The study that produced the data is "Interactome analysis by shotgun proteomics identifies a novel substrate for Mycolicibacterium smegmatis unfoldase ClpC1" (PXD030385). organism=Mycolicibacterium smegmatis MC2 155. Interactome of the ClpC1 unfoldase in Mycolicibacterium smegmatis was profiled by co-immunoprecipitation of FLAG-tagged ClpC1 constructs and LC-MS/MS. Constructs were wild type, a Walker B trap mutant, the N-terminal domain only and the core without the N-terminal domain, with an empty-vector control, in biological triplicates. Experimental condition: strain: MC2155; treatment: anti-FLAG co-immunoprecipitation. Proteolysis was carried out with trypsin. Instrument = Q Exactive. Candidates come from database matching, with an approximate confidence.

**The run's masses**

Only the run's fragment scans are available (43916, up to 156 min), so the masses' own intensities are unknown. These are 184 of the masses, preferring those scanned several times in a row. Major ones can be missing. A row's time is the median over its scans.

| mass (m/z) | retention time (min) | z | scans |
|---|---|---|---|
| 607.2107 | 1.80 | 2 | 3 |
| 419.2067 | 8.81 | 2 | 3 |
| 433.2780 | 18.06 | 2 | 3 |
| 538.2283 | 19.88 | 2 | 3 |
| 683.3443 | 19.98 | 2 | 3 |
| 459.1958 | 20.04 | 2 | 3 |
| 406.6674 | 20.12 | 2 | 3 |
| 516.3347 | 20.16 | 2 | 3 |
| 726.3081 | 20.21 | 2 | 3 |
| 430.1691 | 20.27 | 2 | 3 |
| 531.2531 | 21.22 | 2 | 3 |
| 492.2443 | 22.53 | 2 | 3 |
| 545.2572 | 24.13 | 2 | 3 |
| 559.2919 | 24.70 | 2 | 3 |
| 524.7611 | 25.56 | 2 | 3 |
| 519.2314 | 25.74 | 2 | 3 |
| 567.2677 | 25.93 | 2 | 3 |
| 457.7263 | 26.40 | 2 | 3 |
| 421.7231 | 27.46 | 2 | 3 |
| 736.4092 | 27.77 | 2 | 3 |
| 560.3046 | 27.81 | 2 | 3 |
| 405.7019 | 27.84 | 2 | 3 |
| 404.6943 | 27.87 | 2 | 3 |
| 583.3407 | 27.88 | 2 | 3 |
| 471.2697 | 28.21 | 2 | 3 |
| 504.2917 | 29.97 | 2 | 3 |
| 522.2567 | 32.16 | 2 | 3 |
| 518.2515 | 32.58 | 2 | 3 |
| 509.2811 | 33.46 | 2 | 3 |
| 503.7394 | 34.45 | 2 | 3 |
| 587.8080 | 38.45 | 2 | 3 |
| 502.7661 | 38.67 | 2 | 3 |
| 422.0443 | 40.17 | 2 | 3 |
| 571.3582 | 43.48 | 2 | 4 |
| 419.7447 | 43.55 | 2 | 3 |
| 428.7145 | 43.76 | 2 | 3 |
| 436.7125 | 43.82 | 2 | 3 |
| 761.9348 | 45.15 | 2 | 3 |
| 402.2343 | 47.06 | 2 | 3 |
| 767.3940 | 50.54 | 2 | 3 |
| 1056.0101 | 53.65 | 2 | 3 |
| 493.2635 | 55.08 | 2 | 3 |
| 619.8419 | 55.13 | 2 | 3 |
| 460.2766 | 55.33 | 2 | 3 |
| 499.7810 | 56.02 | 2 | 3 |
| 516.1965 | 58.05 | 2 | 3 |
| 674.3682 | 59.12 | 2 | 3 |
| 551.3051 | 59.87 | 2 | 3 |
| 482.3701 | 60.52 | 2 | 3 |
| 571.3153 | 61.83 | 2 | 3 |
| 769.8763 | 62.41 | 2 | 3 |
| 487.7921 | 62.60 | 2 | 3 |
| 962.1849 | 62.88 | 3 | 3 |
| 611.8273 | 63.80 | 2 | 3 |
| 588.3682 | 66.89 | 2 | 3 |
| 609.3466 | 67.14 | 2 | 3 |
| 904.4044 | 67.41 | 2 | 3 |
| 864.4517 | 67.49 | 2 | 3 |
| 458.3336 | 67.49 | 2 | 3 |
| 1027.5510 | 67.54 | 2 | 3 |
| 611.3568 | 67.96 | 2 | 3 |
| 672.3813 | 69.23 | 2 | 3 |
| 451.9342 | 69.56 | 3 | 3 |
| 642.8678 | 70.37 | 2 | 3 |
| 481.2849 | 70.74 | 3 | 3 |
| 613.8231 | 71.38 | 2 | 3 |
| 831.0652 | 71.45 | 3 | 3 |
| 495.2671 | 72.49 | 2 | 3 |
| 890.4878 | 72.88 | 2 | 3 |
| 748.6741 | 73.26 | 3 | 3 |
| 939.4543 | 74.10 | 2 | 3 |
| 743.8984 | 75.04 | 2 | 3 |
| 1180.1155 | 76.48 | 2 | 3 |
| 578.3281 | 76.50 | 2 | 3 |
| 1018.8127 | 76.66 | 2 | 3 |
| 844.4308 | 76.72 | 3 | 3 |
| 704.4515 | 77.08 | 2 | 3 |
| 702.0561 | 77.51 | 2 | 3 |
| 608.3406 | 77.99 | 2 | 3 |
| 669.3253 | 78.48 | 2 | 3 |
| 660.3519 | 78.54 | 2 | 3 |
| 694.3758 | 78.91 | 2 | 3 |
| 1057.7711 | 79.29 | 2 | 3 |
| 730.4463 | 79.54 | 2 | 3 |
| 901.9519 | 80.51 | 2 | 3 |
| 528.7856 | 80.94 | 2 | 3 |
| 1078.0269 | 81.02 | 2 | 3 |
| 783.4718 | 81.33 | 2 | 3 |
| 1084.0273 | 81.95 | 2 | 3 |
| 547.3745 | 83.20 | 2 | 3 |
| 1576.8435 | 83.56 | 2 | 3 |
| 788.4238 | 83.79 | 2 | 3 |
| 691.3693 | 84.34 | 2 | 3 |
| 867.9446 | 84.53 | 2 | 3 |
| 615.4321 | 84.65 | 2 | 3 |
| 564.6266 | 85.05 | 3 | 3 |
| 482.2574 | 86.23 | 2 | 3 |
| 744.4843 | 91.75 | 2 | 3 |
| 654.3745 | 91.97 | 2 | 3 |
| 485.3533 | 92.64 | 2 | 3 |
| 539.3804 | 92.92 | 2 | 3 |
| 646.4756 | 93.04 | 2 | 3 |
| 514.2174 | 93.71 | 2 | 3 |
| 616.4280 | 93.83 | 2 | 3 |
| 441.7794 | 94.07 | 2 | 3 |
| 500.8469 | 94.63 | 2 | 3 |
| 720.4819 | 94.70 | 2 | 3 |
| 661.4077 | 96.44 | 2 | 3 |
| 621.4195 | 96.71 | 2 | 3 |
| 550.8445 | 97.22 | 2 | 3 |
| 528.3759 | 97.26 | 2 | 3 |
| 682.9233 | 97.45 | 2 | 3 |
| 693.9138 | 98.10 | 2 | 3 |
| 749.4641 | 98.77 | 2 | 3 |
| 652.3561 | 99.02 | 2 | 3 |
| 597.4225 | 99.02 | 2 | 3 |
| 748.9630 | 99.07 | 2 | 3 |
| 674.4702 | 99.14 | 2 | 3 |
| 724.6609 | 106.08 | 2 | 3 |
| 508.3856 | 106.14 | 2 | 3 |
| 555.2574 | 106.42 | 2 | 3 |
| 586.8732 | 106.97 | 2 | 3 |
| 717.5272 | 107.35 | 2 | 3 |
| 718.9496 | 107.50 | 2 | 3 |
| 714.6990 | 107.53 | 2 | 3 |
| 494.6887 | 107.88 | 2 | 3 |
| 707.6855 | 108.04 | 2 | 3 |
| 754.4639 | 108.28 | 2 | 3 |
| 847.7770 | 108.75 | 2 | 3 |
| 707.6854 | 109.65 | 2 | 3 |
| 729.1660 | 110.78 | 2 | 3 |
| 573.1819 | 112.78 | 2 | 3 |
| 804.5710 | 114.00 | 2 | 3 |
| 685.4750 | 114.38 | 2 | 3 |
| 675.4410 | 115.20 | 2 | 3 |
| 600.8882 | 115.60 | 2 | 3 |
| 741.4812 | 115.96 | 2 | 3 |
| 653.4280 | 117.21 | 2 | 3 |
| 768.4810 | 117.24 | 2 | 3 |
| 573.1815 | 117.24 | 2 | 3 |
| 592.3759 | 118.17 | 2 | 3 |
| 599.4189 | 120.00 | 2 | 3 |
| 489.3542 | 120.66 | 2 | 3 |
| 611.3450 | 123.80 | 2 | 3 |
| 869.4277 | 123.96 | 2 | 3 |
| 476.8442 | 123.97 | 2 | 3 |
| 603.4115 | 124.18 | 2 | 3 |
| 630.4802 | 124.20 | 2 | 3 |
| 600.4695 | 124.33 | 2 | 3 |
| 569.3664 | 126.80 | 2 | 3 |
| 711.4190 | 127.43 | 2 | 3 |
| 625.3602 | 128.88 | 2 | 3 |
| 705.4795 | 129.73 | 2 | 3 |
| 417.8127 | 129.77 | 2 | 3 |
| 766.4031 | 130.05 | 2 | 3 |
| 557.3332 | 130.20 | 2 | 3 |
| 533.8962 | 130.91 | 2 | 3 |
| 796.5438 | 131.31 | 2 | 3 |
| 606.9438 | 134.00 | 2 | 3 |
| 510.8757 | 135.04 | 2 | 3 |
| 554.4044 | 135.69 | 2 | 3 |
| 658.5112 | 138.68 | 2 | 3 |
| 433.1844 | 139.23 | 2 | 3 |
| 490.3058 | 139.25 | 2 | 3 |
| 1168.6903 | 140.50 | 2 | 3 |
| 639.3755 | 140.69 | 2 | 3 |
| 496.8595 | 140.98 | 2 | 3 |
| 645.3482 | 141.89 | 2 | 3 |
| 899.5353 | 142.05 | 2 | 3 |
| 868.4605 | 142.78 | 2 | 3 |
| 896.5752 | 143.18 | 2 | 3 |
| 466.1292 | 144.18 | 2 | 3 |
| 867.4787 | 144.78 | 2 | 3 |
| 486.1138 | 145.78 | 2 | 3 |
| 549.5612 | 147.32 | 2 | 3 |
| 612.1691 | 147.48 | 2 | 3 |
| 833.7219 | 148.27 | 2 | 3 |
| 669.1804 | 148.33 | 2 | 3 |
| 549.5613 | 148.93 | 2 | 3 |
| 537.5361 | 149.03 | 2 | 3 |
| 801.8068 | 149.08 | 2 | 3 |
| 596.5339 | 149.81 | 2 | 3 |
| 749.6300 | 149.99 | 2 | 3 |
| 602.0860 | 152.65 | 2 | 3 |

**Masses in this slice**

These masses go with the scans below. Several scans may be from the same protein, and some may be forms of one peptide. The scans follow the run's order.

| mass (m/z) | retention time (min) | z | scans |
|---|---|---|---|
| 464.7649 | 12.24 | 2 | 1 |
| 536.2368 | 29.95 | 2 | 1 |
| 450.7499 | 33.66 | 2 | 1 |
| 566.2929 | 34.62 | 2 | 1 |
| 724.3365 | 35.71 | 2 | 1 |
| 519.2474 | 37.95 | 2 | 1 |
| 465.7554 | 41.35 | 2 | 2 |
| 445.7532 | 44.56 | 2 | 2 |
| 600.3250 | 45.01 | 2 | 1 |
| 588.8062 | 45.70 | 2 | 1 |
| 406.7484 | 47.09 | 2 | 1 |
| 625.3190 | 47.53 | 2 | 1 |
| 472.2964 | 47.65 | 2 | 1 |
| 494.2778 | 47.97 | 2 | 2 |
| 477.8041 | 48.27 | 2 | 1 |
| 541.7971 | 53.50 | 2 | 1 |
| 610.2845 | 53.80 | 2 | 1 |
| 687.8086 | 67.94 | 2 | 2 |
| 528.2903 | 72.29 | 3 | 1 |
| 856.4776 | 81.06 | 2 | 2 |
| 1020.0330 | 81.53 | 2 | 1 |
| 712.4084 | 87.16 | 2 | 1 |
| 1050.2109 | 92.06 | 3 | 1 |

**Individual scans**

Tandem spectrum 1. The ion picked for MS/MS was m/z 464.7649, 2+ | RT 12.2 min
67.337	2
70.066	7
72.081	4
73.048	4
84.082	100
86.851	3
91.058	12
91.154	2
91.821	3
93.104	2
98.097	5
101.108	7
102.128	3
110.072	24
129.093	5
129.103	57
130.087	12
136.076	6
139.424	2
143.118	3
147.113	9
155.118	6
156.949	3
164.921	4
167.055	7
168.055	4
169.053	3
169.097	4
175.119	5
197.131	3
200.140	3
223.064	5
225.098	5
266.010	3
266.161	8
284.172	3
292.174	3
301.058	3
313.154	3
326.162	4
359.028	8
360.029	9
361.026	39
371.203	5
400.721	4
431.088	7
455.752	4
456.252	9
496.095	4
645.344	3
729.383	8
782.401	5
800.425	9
Peptide: KAGTTVSHK - very strong, 99%
Protein: Succinate--CoA ligase [ADP-forming] subunit alpha (sucD, A0R3M3)
Peak assignments: [(147.113, "y1"), (284.172, "y2"), (371.203, "y3"), (729.383, "y7"), (800.425, "y8"), (400.721, "y8²⁺"), (200.140, "b2"), (129.103, "y1-H2O"), (130.087, "y1-NH3"), (266.161, "y2-H2O"), (101.108, "a1"), (455.752, "precursor-H2O²⁺"), (456.252, "precursor-NH3²⁺"), (72.081, "immonium V"), (84.082, "immonium K-NH3"), (110.072, "immonium H")]

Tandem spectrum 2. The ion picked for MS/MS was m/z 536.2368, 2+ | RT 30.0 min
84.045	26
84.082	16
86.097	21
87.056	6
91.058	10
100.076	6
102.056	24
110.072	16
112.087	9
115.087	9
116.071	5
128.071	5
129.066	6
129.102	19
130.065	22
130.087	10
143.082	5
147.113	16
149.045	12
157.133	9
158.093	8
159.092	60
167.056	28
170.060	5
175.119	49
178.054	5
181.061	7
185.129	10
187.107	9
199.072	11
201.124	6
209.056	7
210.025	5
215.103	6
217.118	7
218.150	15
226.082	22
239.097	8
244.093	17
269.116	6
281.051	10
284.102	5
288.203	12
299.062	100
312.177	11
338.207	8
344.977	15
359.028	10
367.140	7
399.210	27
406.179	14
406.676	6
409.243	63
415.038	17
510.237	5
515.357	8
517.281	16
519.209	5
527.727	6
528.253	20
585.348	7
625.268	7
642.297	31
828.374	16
Peptide: ENWNESHR - very strong, 99%
Protein: Glycerol kinase (glpK, I7FVN6)
Peak assignments: [(175.119, "y1"), (312.177, "y2"), (399.210, "y3"), (528.253, "y4"), (642.297, "y5"), (828.374, "y6"), (244.093, "b2"), (158.093, "y1-NH3"), (510.237, "y4-H2O"), (625.268, "y5-NH3"), (406.179, "y6-NH3²⁺"), (226.082, "b2-H2O"), (102.056, "a1"), (84.045, "immonium E-H2O"), (87.056, "immonium N"), (110.072, "immonium H"), (112.087, "immonium R-NH3"), (159.092, "immonium W")]

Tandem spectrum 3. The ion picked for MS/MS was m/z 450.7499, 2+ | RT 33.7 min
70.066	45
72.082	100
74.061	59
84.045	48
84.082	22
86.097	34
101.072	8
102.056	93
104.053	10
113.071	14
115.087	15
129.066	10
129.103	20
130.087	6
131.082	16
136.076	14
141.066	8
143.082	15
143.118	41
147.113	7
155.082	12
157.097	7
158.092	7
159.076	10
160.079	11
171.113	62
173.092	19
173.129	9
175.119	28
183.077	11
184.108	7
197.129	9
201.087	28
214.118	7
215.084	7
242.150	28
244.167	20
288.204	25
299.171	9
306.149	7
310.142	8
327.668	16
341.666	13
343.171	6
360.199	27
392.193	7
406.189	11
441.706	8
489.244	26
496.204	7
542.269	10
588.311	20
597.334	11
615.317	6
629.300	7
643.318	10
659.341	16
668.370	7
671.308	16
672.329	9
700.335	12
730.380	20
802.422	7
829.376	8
Peptide: VAAAVEGAGR - very strong, 99%
Protein: Monooxygenase (MSMEG_0702, A0QQC1)
Peak assignments: [(175.119, "y1"), (360.199, "y4"), (489.244, "y5"), (588.311, "y6"), (659.341, "y7"), (730.380, "y8"), (171.113, "b2"), (242.150, "b3"), (158.092, "y1-NH3"), (343.171, "y4-NH3"), (143.118, "a2"), (214.118, "int. AAA"), (72.082, "immonium V"), (84.045, "immonium E-H2O"), (102.056, "immonium E")]

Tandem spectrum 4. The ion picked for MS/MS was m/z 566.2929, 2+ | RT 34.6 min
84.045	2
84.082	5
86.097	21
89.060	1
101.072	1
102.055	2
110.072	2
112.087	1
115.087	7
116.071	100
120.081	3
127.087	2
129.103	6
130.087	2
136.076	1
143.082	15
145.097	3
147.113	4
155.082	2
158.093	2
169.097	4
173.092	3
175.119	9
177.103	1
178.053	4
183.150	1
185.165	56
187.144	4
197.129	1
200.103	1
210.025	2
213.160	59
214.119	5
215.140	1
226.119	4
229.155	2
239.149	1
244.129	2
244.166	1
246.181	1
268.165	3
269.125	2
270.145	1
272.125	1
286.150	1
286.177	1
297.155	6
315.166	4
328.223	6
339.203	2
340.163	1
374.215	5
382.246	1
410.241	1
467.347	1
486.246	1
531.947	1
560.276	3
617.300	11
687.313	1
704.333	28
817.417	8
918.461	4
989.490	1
Peptide: AAATLSGGEAQR - very strong, 99%
Protein: UvrABC system protein A (uvrA, A0QYW4)
Peak assignments: [(175.119, "y1"), (374.215, "y3"), (560.276, "y5"), (617.300, "y6"), (704.333, "y7"), (817.417, "y8"), (918.461, "y9"), (143.082, "b2"), (214.119, "b3"), (315.166, "b4"), (158.093, "y1-NH3"), (286.150, "y2-NH3"), (486.246, "y10-H2O²⁺"), (297.155, "b4-H2O"), (410.241, "b5-H2O"), (115.087, "a2"), (226.119, "int. AAT-H2O"), (244.129, "int. AAT"), (268.165, "int. ATL-H2O"), (286.177, "int. ATL"), (84.045, "immonium E-H2O"), (86.097, "immonium L/I"), (101.072, "immonium Q"), (102.055, "immonium E"), (112.087, "immonium R-NH3")]

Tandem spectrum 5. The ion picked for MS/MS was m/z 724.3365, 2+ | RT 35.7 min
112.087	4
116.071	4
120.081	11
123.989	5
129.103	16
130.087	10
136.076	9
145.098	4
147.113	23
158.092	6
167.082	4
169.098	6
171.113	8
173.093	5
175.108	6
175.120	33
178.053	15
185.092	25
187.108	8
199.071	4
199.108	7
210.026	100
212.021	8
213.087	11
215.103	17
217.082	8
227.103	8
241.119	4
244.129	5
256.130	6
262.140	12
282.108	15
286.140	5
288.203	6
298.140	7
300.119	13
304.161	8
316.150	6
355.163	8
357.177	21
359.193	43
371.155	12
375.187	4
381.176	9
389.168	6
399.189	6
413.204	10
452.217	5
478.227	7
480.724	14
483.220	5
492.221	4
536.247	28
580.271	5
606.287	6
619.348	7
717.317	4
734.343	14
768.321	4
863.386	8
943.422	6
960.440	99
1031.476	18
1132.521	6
Peptide: VDTTAPEQQSTDR - very strong, 99%
Protein: Sec-independent protein translocase protein TatA (tatA, A0QZ40)
Peak assignments: [(175.120, "y1"), (478.227, "y4"), (606.287, "y5"), (734.343, "y6"), (863.386, "y7"), (960.440, "y8"), (480.724, "y8²⁺"), (1031.476, "y9"), (1132.521, "y10"), (215.103, "b2"), (316.150, "b3"), (158.092, "y1-NH3"), (717.317, "y6-NH3"), (943.422, "y8-NH3"), (298.140, "b3-H2O"), (399.189, "b4-H2O"), (187.108, "a2"), (355.163, "int. PEQ"), (389.168, "int. DTTA"), (483.220, "int. PEQQ"), (112.087, "immonium R-NH3")]

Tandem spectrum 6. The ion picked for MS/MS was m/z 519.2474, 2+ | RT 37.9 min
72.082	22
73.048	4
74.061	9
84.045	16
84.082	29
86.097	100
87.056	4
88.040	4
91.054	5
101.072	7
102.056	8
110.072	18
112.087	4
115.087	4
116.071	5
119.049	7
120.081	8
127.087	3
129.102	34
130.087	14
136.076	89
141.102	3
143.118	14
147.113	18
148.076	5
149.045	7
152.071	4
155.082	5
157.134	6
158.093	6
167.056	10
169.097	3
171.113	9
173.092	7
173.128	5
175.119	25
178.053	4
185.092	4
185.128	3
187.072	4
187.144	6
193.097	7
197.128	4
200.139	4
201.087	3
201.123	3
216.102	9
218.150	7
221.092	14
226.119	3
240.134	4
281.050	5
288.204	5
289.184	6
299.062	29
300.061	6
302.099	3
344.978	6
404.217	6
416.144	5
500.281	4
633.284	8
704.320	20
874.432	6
Peptide: YGIANDDAAK - very strong, 99%
Protein: ESX-1 secretion system ATPase EccB1 (eccB1, A0QNJ0)
Peak assignments: [(147.113, "y1"), (218.150, "y2"), (289.184, "y3"), (404.217, "y4"), (633.284, "y6"), (704.320, "y7"), (874.432, "y9"), (221.092, "b2"), (129.102, "y1-H2O"), (130.087, "y1-NH3"), (200.139, "y2-H2O"), (201.123, "y2-NH3"), (193.097, "a2"), (143.118, "int. GI-CO"), (157.134, "int. IA-CO"), (171.113, "int. GI"), (185.128, "int. IA"), (187.072, "int. DA"), (302.099, "int. DDA"), (416.144, "int. ANDD"), (84.082, "immonium K-NH3"), (86.097, "immonium L/I"), (87.056, "immonium N"), (88.040, "immonium D"), (136.076, "immonium Y")]

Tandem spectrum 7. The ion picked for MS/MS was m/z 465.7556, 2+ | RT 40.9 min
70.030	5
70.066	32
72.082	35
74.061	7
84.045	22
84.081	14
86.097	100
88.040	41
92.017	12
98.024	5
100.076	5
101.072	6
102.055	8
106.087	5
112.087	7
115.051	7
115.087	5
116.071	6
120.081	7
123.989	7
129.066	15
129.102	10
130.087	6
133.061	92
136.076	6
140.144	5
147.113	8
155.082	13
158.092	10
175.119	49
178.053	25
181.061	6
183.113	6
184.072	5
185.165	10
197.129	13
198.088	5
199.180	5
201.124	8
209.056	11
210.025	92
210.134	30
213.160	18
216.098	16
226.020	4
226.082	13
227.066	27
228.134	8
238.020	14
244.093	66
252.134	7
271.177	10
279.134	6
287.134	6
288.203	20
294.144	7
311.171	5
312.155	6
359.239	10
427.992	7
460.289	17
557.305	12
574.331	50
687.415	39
Peptide: DQINTALR - very strong, 99%
Protein: SPFH domain/band 7 family protein (MSMEI_3074, I7FLD9)
Peak assignments: [(175.119, "y1"), (288.203, "y2"), (359.239, "y3"), (460.289, "y4"), (574.331, "y5"), (687.415, "y6"), (244.093, "b2"), (158.092, "y1-NH3"), (271.177, "y2-NH3"), (557.305, "y5-NH3"), (226.082, "b2-H2O"), (227.066, "b2-NH3"), (88.040, "a1"), (216.098, "a2"), (228.134, "int. IN"), (287.134, "int. NTA"), (74.061, "immonium T"), (84.045, "immonium Q-NH3"), (86.097, "immonium L/I"), (101.072, "immonium Q"), (112.087, "immonium R-NH3")]

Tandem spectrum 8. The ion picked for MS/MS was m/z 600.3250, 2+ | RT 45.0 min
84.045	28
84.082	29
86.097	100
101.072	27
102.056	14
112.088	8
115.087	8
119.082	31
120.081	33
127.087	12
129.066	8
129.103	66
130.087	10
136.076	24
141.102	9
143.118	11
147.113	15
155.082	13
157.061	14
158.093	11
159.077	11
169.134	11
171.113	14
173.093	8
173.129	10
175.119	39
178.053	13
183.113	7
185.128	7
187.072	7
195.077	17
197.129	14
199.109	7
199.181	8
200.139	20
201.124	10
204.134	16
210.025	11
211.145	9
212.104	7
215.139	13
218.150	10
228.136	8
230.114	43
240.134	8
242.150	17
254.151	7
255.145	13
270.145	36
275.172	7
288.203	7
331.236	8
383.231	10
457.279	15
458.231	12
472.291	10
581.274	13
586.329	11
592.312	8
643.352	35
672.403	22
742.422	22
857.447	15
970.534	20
Peptide: TQLDVGPVTNR - very strong, 99%
Protein: Hydrolase, alpha/beta fold family protein (MSMEG_1108, A0QRG4)
Peak assignments: [(175.119, "y1"), (586.329, "y5"), (643.352, "y6"), (742.422, "y7"), (857.447, "y8"), (970.534, "y9"), (230.114, "b2"), (158.093, "y1-NH3"), (212.104, "b2-H2O"), (254.151, "int. VGP"), (84.045, "immonium Q-NH3"), (86.097, "immonium L/I"), (101.072, "immonium Q"), (112.088, "immonium R-NH3")]

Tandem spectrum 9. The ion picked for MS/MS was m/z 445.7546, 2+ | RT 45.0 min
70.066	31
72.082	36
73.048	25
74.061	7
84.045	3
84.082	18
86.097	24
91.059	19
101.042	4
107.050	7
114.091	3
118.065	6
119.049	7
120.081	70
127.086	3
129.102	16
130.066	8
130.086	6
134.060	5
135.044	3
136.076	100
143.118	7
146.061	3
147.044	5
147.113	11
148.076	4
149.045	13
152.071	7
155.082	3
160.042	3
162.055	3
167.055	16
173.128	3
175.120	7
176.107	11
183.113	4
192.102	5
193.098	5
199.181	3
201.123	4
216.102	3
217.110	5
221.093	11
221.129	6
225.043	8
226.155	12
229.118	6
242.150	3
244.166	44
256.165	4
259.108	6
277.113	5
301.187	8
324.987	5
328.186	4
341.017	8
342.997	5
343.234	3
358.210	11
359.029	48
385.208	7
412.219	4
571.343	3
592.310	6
Peptide: YGVVEVPK - very strong, 98%
Protein: Integral membrane indolylacetylinositol arabinosyltransferase EmbC (embC, I7FMU5)
Peak assignments: [(147.113, "y1"), (244.166, "y2"), (343.234, "y3"), (571.343, "y5"), (221.093, "b2"), (129.102, "y1-H2O"), (130.086, "y1-NH3"), (226.155, "y2-H2O"), (193.098, "a2"), (256.165, "int. GVV"), (328.186, "int. VVE"), (385.208, "int. GVVE"), (70.066, "immonium P"), (72.082, "immonium V"), (84.045, "immonium E-H2O"), (84.082, "immonium K-NH3"), (136.076, "immonium Y")]

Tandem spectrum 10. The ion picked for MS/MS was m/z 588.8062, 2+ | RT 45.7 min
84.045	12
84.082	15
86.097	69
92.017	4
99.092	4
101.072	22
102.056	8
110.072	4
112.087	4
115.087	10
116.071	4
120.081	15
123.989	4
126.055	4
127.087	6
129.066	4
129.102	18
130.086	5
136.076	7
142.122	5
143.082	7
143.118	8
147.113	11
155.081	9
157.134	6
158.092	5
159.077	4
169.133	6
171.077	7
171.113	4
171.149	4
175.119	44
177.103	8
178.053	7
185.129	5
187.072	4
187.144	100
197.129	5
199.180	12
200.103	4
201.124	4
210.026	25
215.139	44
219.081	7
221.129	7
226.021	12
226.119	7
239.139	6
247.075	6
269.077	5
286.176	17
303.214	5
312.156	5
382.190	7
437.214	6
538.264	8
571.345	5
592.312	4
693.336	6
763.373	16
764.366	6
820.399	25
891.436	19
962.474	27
Peptide: TLAAGPQTFDR - very strong, 99%
Protein: DEAD/DEAH box helicase-like protein (MSMEI_1219, I7F7Y5)
Peak assignments: [(175.119, "y1"), (437.214, "y3"), (538.264, "y4"), (763.373, "y6"), (382.190, "y6²⁺"), (820.399, "y7"), (891.436, "y8"), (962.474, "y9"), (215.139, "b2"), (286.176, "b3"), (158.092, "y1-NH3"), (197.129, "b2-H2O"), (187.144, "a2"), (115.087, "int. AA-CO"), (127.087, "int. GP-CO"), (129.066, "int. AG"), (143.082, "int. AA"), (155.081, "int. GP"), (157.134, "int. LA-CO"), (185.129, "int. LA"), (200.103, "int. AAG"), (226.119, "int. PQ"), (84.045, "immonium Q-NH3"), (86.097, "immonium L/I"), (101.072, "immonium Q"), (112.087, "immonium R-NH3"), (120.081, "immonium F")]

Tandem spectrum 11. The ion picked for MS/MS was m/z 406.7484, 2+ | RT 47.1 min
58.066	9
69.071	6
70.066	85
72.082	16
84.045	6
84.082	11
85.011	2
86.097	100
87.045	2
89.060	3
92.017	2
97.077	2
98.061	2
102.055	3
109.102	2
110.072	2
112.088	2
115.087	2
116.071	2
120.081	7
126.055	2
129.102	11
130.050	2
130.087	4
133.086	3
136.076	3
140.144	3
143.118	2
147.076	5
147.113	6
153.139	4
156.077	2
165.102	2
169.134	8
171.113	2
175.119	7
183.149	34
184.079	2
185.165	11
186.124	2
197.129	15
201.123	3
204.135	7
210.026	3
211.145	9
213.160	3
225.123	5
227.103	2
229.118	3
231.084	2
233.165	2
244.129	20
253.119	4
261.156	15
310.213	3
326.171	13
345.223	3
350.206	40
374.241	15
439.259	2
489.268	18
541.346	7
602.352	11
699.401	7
Peptide: IPIDLGGK - very strong, 99%
Protein: Carboxylic ester hydrolase (MSMEG_3667, A0QYI2)
Peak assignments: [(147.113, "y1"), (204.135, "y2"), (261.156, "y3"), (374.241, "y4"), (489.268, "y5"), (602.352, "y6"), (699.401, "y7"), (350.206, "y7²⁺"), (211.145, "b2"), (439.259, "b4"), (129.102, "y1-H2O"), (130.087, "y1-NH3"), (186.124, "y2-H2O"), (244.129, "y3-NH3"), (183.149, "a2"), (143.118, "int. LG-CO"), (171.113, "int. LG"), (201.123, "int. ID-CO"), (229.118, "int. ID"), (326.171, "int. PID"), (70.066, "immonium P"), (84.082, "immonium K-NH3"), (86.097, "immonium L/I")]

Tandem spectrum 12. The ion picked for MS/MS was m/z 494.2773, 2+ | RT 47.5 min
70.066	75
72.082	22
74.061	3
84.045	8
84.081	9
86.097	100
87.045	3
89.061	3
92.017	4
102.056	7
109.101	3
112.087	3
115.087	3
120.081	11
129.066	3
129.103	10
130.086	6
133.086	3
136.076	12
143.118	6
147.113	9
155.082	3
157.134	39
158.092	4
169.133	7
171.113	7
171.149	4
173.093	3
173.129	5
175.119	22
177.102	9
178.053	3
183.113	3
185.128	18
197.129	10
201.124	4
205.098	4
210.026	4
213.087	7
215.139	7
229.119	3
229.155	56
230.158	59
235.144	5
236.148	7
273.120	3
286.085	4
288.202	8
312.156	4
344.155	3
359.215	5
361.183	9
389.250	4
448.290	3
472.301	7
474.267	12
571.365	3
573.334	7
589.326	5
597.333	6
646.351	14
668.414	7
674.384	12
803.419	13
Peptide: ALETVLADR - very strong, 99%
Protein: ABC transporter (MSMEI_5510, I7FKY3)
Peak assignments: [(175.119, "y1"), (361.183, "y3"), (474.267, "y4"), (573.334, "y5"), (674.384, "y6"), (803.419, "y7"), (185.128, "b2"), (158.092, "y1-NH3"), (273.120, "y2-NH3"), (344.155, "y3-NH3"), (157.134, "a2"), (72.082, "immonium V"), (74.061, "immonium T"), (84.045, "immonium E-H2O"), (86.097, "immonium L/I"), (102.056, "immonium E"), (112.087, "immonium R-NH3")]

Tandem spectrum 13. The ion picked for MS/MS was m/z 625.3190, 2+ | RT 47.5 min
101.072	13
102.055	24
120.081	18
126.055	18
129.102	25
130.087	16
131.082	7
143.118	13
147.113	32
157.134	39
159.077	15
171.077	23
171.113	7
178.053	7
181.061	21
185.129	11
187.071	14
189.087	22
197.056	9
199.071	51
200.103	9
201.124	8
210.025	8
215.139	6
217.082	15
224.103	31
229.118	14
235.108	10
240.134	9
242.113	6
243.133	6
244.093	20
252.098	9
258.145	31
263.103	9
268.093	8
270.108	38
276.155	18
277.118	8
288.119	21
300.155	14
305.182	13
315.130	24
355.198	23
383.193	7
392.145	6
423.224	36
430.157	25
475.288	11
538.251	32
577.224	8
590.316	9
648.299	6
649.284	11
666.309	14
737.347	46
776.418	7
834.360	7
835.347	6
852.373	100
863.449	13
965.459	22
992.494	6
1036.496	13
Peptide: SGLESSVDGLSAK - very strong, 99%
Protein: ATP synthase subunit b (atpF, A0R204)
Peak assignments: [(147.113, "y1"), (305.182, "y3"), (475.288, "y5"), (590.316, "y6"), (776.418, "y8"), (863.449, "y9"), (992.494, "y10"), (258.145, "b3"), (129.102, "y1-H2O"), (130.087, "y1-NH3"), (201.124, "y2-NH3"), (423.224, "y9-H2O²⁺"), (240.134, "b3-H2O"), (102.055, "immonium E")]

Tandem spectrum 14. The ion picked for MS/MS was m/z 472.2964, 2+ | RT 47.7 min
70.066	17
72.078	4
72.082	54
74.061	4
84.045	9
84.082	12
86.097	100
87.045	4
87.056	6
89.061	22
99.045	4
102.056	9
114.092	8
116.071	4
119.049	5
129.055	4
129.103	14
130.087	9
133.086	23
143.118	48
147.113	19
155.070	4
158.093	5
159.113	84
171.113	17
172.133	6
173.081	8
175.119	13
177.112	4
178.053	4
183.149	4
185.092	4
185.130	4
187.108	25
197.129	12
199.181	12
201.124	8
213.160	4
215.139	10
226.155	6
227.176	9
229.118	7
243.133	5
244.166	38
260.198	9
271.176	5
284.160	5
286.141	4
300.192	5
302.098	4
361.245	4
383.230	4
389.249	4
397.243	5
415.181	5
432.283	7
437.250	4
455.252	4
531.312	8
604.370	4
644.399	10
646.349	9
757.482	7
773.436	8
Peptide: SVLLSTVPK - very strong, 98%
Protein: Integral membrane indolylacetylinositol arabinosyltransferase EmbC (embC, I7FMU5)
Peak assignments: [(147.113, "y1"), (244.166, "y2"), (531.312, "y5"), (644.399, "y6"), (757.482, "y7"), (187.108, "b2"), (300.192, "b3"), (129.103, "y1-H2O"), (130.087, "y1-NH3"), (226.155, "y2-H2O"), (159.113, "a2"), (197.129, "int. VP"), (199.181, "int. LL-CO"), (201.124, "int. LS"), (213.160, "int. VL"), (227.176, "int. LL"), (70.066, "immonium P"), (72.082, "immonium V"), (74.061, "immonium T"), (84.082, "immonium K-NH3"), (86.097, "immonium L/I")]

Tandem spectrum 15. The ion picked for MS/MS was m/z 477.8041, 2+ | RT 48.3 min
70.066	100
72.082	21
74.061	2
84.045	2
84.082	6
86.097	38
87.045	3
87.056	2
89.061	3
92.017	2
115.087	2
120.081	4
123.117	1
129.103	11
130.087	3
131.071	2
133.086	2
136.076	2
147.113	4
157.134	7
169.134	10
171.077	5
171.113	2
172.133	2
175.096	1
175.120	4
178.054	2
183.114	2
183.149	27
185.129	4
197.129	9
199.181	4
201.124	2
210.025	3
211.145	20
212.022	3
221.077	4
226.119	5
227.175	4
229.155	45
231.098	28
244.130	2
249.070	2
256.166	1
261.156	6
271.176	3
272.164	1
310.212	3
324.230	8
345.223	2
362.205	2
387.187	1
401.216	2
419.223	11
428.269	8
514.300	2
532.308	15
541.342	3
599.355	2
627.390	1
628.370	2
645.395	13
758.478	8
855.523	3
Peptide: VPLIIGTNK - very strong, 99%
Protein: Carboxylic ester hydrolase (MSMEG_3667, A0QYI2)
Peak assignments: [(147.113, "y1"), (261.156, "y2"), (362.205, "y3"), (419.223, "y4"), (532.308, "y5"), (645.395, "y6"), (758.478, "y7"), (855.523, "y8"), (428.269, "y8²⁺"), (197.129, "b2"), (310.212, "b3"), (129.103, "y1-H2O"), (130.087, "y1-NH3"), (244.130, "y2-NH3"), (401.216, "y4-H2O"), (514.300, "y5-H2O"), (627.390, "y6-H2O"), (628.370, "y6-NH3"), (169.134, "a2"), (171.113, "int. IG"), (183.149, "int. PL-CO"), (199.181, "int. LI-CO"), (211.145, "int. PL"), (227.175, "int. LI"), (324.230, "int. PLI"), (70.066, "immonium P"), (72.082, "immonium V"), (74.061, "immonium T"), (84.082, "immonium K-NH3"), (86.097, "immonium L/I"), (87.056, "immonium N")]

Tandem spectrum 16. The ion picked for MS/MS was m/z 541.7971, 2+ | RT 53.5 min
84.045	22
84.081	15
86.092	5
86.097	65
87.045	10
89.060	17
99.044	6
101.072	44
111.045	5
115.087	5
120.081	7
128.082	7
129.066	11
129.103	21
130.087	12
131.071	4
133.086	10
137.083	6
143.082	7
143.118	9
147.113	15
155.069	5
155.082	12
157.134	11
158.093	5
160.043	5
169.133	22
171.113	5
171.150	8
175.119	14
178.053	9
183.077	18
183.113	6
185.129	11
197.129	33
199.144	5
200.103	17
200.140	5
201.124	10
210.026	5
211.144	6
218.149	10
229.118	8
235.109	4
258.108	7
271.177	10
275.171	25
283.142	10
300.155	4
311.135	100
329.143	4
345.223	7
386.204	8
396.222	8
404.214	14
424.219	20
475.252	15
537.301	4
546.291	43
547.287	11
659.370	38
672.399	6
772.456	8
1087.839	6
Peptide: [Gln->pyro-Glu]-QAQILAAEGAK - very strong, 99%
Protein: SPFH domain/band 7 family protein (MSMEI_3074, I7FLD9)
Peak assignments: [(147.113, "y1"), (218.149, "y2"), (275.171, "y3"), (404.214, "y4"), (475.252, "y5"), (546.291, "y6"), (659.370, "y7"), (772.456, "y8"), (183.077, "b2"), (311.135, "b3"), (424.219, "b4"), (537.301, "b5"), (129.103, "y1-H2O"), (130.087, "y1-NH3"), (200.140, "y2-H2O"), (201.124, "y2-NH3"), (386.204, "y4-H2O"), (84.045, "a1"), (155.082, "a2"), (283.142, "a3"), (396.222, "a4"), (115.087, "int. AA-CO"), (129.066, "int. GA"), (143.082, "int. AA"), (157.134, "int. LA-CO"), (185.129, "int. LA"), (200.103, "int. AQ"), (258.108, "int. AEG"), (329.143, "int. AAEG"), (84.081, "immonium K-NH3"), (86.097, "immonium L/I"), (101.072, "immonium Q")]

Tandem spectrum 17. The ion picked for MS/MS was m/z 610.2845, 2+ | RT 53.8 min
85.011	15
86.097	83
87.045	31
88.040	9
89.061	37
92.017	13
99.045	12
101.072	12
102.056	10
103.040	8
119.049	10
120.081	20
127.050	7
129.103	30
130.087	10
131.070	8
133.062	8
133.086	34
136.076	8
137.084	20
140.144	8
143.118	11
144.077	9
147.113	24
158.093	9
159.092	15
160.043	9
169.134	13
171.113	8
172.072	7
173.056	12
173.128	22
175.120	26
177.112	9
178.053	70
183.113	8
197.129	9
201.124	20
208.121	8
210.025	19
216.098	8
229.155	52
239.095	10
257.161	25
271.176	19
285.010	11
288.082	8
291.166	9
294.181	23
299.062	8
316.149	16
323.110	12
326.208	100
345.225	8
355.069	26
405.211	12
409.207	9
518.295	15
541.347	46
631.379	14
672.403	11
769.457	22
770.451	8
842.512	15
Peptide: DGDDWIINGSK - very strong, 99%
Protein: Acyl-[acyl-carrier-protein] dehydrogenase MbtN (MSMEI_5062, I7GDP0)
Peak assignments: [(147.113, "y1"), (291.166, "y3"), (405.211, "y4"), (518.295, "y5"), (631.379, "y6"), (173.056, "b2"), (288.082, "b3"), (129.103, "y1-H2O"), (130.087, "y1-NH3"), (88.040, "a1"), (86.097, "immonium L/I"), (159.092, "immonium W")]

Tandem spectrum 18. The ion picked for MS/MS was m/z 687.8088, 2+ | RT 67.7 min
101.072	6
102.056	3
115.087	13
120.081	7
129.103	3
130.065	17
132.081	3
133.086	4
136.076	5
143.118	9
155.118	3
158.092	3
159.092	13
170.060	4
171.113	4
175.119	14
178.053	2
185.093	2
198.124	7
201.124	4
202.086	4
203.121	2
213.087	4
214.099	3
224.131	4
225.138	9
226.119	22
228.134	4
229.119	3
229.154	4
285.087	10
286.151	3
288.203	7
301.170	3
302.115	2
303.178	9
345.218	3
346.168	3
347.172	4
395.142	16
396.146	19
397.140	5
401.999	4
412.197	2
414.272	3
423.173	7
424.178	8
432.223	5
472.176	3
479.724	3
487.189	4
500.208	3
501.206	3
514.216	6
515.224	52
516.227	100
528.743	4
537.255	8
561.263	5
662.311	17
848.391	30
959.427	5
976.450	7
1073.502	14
Peptide: WDPQWTEEQR - very strong, 99%
Protein: Glycerol kinase (glpK, I7FVN6)
Peak assignments: [(175.119, "y1"), (303.178, "y2"), (432.223, "y3"), (561.263, "y4"), (662.311, "y5"), (848.391, "y6"), (976.450, "y7"), (1073.502, "y8"), (537.255, "y8²⁺"), (302.115, "b2"), (158.092, "y1-NH3"), (286.151, "y2-NH3"), (959.427, "y7-NH3"), (479.724, "y7-H2O²⁺"), (528.743, "y8-NH3²⁺"), (412.197, "int. PQW"), (101.072, "immonium Q"), (102.056, "immonium E"), (159.092, "immonium W")]

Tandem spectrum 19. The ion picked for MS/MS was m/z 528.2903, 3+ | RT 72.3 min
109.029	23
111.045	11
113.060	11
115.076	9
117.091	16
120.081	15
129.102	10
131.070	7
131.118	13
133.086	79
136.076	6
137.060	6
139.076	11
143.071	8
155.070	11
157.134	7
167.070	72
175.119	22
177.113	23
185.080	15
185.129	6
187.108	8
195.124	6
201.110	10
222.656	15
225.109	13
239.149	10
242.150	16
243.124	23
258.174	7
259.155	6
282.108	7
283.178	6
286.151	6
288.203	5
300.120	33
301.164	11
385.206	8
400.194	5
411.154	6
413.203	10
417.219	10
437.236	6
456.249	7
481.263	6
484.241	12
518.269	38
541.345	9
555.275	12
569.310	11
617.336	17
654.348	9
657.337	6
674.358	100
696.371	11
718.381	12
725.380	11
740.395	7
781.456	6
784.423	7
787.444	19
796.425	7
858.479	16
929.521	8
Peptide: LQPSDLAALGVTNQR - very strong, 99%
Protein: Glycerol kinase (glpK, I7FVN6)
Peak assignments: [(175.119, "y1"), (417.219, "y3"), (518.269, "y4"), (617.336, "y5"), (674.358, "y6"), (787.444, "y7"), (858.479, "y8"), (929.521, "y9"), (242.150, "b2"), (654.348, "b6"), (725.380, "b7"), (796.425, "b8"), (286.151, "y2-NH3"), (400.194, "y3-NH3"), (657.337, "y6-NH3"), (282.108, "int. PSD-H2O"), (300.120, "int. PSD"), (413.203, "int. PSDL"), (484.241, "int. PSDLA"), (555.275, "int. PSDLAA")]

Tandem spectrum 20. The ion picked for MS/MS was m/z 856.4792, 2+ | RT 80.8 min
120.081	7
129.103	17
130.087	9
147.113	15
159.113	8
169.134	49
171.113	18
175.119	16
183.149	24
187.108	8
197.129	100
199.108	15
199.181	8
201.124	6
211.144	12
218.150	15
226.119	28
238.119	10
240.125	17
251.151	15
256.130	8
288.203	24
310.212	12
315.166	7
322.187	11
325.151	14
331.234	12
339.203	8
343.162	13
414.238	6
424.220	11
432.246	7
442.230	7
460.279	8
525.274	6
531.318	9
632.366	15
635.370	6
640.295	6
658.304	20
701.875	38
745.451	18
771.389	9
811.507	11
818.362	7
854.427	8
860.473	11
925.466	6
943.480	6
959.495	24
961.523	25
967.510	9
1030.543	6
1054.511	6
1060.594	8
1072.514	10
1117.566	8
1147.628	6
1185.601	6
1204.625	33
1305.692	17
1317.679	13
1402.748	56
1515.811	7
Peptide: VPIPTGSVTDLTAELAK - very strong, 99%
Protein: Glyceraldehyde-3-phosphate dehydrogenase (gapA, A0QWW2)
Peak assignments: [(147.113, "y1"), (218.150, "y2"), (331.234, "y3"), (460.279, "y4"), (531.318, "y5"), (632.366, "y6"), (745.451, "y7"), (860.473, "y8"), (961.523, "y9"), (1060.594, "y10"), (1147.628, "y11"), (1305.692, "y13"), (1402.748, "y14"), (701.875, "y14²⁺"), (1515.811, "y15"), (197.129, "b2"), (310.212, "b3"), (967.510, "b10"), (129.103, "y1-H2O"), (130.087, "y1-NH3"), (201.124, "y2-NH3"), (169.134, "a2"), (159.113, "int. SV-CO"), (171.113, "int. PT-CO"), (183.149, "int. PI-CO"), (187.108, "int. SV"), (199.108, "int. PT"), (211.144, "int. PI"), (238.119, "int. PTG-H2O"), (256.130, "int. PTG"), (343.162, "int. PTGS"), (442.230, "int. PTGSV")]

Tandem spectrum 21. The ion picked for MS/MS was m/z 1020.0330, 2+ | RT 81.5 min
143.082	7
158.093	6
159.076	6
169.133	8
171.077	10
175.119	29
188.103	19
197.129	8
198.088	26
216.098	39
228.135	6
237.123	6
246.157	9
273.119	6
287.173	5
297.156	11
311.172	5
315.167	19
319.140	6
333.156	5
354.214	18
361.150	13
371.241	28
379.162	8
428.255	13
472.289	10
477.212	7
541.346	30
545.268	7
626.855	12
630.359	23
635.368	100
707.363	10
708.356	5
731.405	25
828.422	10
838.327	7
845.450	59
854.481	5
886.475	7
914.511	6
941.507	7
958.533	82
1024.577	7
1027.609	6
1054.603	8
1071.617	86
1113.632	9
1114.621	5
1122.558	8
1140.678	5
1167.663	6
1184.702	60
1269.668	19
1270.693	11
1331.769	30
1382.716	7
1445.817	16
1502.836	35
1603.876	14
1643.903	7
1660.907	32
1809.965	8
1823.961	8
Peptide: NTYGTGNFLLLNTGTTPVR - very strong, 99%
Protein: Glycerol kinase (glpK, I7FVN6)
Peak assignments: [(175.119, "y1"), (371.241, "y3"), (472.289, "y4"), (630.359, "y6"), (731.405, "y7"), (845.450, "y8"), (958.533, "y9"), (1071.617, "y10"), (1184.702, "y11"), (1331.769, "y12"), (1445.817, "y13"), (1502.836, "y14"), (1603.876, "y15"), (1660.907, "y16"), (1823.961, "y17"), (216.098, "b2"), (379.162, "b3"), (158.093, "y1-NH3"), (354.214, "y3-NH3"), (828.422, "y8-NH3"), (941.507, "y9-NH3"), (198.088, "b2-H2O"), (361.150, "b3-H2O"), (188.103, "a2"), (159.076, "int. GT"), (169.133, "int. PV-CO"), (197.129, "int. PV"), (228.135, "int. LN"), (273.119, "int. TGN"), (319.140, "int. GNF")]

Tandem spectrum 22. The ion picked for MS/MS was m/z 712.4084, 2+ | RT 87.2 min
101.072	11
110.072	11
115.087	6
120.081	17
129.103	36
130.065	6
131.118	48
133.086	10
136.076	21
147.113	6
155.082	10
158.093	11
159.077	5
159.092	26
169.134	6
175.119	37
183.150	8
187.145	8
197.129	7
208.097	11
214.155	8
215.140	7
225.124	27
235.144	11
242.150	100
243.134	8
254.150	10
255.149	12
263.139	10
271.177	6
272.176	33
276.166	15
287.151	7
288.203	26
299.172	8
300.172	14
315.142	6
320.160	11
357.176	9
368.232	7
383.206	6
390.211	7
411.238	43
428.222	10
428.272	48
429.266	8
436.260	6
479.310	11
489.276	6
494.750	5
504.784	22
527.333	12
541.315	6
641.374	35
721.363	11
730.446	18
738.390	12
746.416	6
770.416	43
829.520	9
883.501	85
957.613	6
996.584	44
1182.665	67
Peptide: IQWILENVPGVR - very strong, 99%
Protein: Glycerol kinase (glpK, I7FVN6)
Peak assignments: [(175.119, "y1"), (527.333, "y5"), (641.374, "y6"), (770.416, "y7"), (883.501, "y8"), (996.584, "y9"), (1182.665, "y10"), (242.150, "b2"), (541.315, "b4"), (158.093, "y1-NH3"), (411.238, "y4-NH3"), (225.124, "b2-NH3"), (214.155, "a2"), (155.082, "int. PG"), (169.134, "int. VP-CO"), (197.129, "int. VP"), (215.140, "int. LE-CO"), (243.134, "int. LE"), (254.150, "int. VPG"), (272.176, "int. WI-CO"), (300.172, "int. WI"), (357.176, "int. LEN"), (101.072, "immonium Q"), (159.092, "immonium W")]

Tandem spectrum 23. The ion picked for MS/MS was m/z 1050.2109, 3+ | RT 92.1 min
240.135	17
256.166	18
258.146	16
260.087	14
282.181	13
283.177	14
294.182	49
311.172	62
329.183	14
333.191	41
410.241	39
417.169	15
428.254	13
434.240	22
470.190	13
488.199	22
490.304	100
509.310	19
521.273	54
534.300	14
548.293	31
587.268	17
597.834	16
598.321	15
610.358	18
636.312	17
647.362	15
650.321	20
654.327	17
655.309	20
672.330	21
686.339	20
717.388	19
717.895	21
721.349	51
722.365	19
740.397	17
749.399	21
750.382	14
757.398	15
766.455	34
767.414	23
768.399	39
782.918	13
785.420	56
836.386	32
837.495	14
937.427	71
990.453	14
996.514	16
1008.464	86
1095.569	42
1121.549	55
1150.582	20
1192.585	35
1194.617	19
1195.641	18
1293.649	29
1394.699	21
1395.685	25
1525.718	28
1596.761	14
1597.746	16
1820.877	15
Peptide: AALSTGNGLPNVVVTGVAMTTALATDAESTWK picked at isotope +2 - very strong, 99%
Protein: 3-oxoacyl-[acyl-carrier-protein] synthase 2 (MSMEG_4328, A0R0B5)
Peak assignments: [(333.191, "y2"), (434.240, "y3"), (521.273, "y4"), (650.321, "y5"), (721.349, "y6"), (836.386, "y7"), (937.427, "y8"), (1008.464, "y9"), (1121.549, "y10"), (1192.585, "y11"), (1293.649, "y12"), (1394.699, "y13"), (1525.718, "y14"), (1596.761, "y15"), (256.166, "b3"), (672.330, "b8"), (785.420, "b9"), (996.514, "b11"), (1095.569, "b12"), (990.453, "y9-H2O"), (654.327, "b8-H2O"), (655.309, "b8-NH3"), (767.414, "b9-H2O"), (768.399, "b9-NH3"), (240.135, "int. VTG-H2O"), (258.146, "int. VTG"), (311.172, "int. PNV"), (329.183, "int. TGVA"), (410.241, "int. PNVV"), (509.310, "int. PNVVV"), (610.358, "int. PNVVVT")]

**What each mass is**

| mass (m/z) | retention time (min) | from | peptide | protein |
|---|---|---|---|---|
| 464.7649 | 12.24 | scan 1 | KAGTTVSHK | sucD |
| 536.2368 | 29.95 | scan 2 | ENWNESHR | glpK |
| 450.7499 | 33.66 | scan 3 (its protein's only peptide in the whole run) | VAAAVEGAGR | Monooxygenase (A0QQC1) (rests on one peptide) |
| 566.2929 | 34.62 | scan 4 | AAATLSGGEAQR | uvrA |
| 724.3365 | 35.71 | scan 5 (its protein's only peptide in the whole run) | VDTTAPEQQSTDR | tatA (rests on one peptide) |
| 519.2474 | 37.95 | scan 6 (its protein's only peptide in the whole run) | YGIANDDAAK | eccB1 (rests on one peptide) |
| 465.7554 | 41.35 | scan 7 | DQINTALR | SPFH domain/band 7 family protein (I7FLD9) |
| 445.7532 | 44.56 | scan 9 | YGVVEVPK | embC |
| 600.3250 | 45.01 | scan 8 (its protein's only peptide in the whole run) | TQLDVGPVTNR | Hydrolase, alpha/beta fold family protein (A0QRG4) (rests on one peptide) |
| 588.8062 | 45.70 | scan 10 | TLAAGPQTFDR | DEAD/DEAH box helicase-like protein (I7F7Y5) |
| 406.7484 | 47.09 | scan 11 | IPIDLGGK | Carboxylic ester hydrolase (A0QYI2) |
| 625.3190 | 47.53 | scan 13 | SGLESSVDGLSAK | atpF |
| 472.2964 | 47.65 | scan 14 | SVLLSTVPK | embC |
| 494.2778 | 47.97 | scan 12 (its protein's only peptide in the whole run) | ALETVLADR | ABC transporter (I7FKY3) (rests on one peptide) |
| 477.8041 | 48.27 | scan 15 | VPLIIGTNK | Carboxylic ester hydrolase (A0QYI2) |
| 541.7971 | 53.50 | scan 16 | [Gln->pyro-Glu]-QAQILAAEGAK | SPFH domain/band 7 family protein (I7FLD9) |
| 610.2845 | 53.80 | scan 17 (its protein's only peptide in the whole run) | DGDDWIINGSK | Acyl-[acyl-carrier-protein] dehydrogenase MbtN (I7GDP0) (rests on one peptide) |
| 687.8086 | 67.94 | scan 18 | WDPQWTEEQR | glpK |
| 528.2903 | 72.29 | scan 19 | LQPSDLAALGVTNQR | glpK |
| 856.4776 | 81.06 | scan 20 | VPIPTGSVTDLTAELAK | gapA |
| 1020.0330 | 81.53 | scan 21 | NTYGTGNFLLLNTGTTPVR | glpK |
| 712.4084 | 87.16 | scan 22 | IQWILENVPGVR | glpK |
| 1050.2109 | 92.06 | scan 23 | AALSTGNGLPNVVVTGVAMTTALATDAESTWK picked at isotope +2 | 3-oxoacyl-[acyl-carrier-protein] synthase 2 (A0R0B5) |

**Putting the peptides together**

- Scans 2, 18, 19, 21 and 22: 5 peptides of Glycerol kinase (glpK, I7FVN6). These scans cover residues 68-82, 140-151, 266-284 and 467-484 of its 505 residues.
- Scans 7 and 16: 2 peptides of SPFH domain/band 7 family protein (MSMEI_3074, I7FLD9). These scans cover residues 139-146 and 211-221 of its 408 residues.
- Scans 9 and 14: 2 peptides of Integral membrane indolylacetylinositol arabinosyltransferase EmbC (embC, I7FMU5). These scans cover residues 89-97 and 981-988 of its 1074 residues.
- Scans 11 and 15: 2 peptides of Carboxylic ester hydrolase (MSMEG_3667, A0QYI2). These scans cover residues 76-83 and 313-321 of its 520 residues.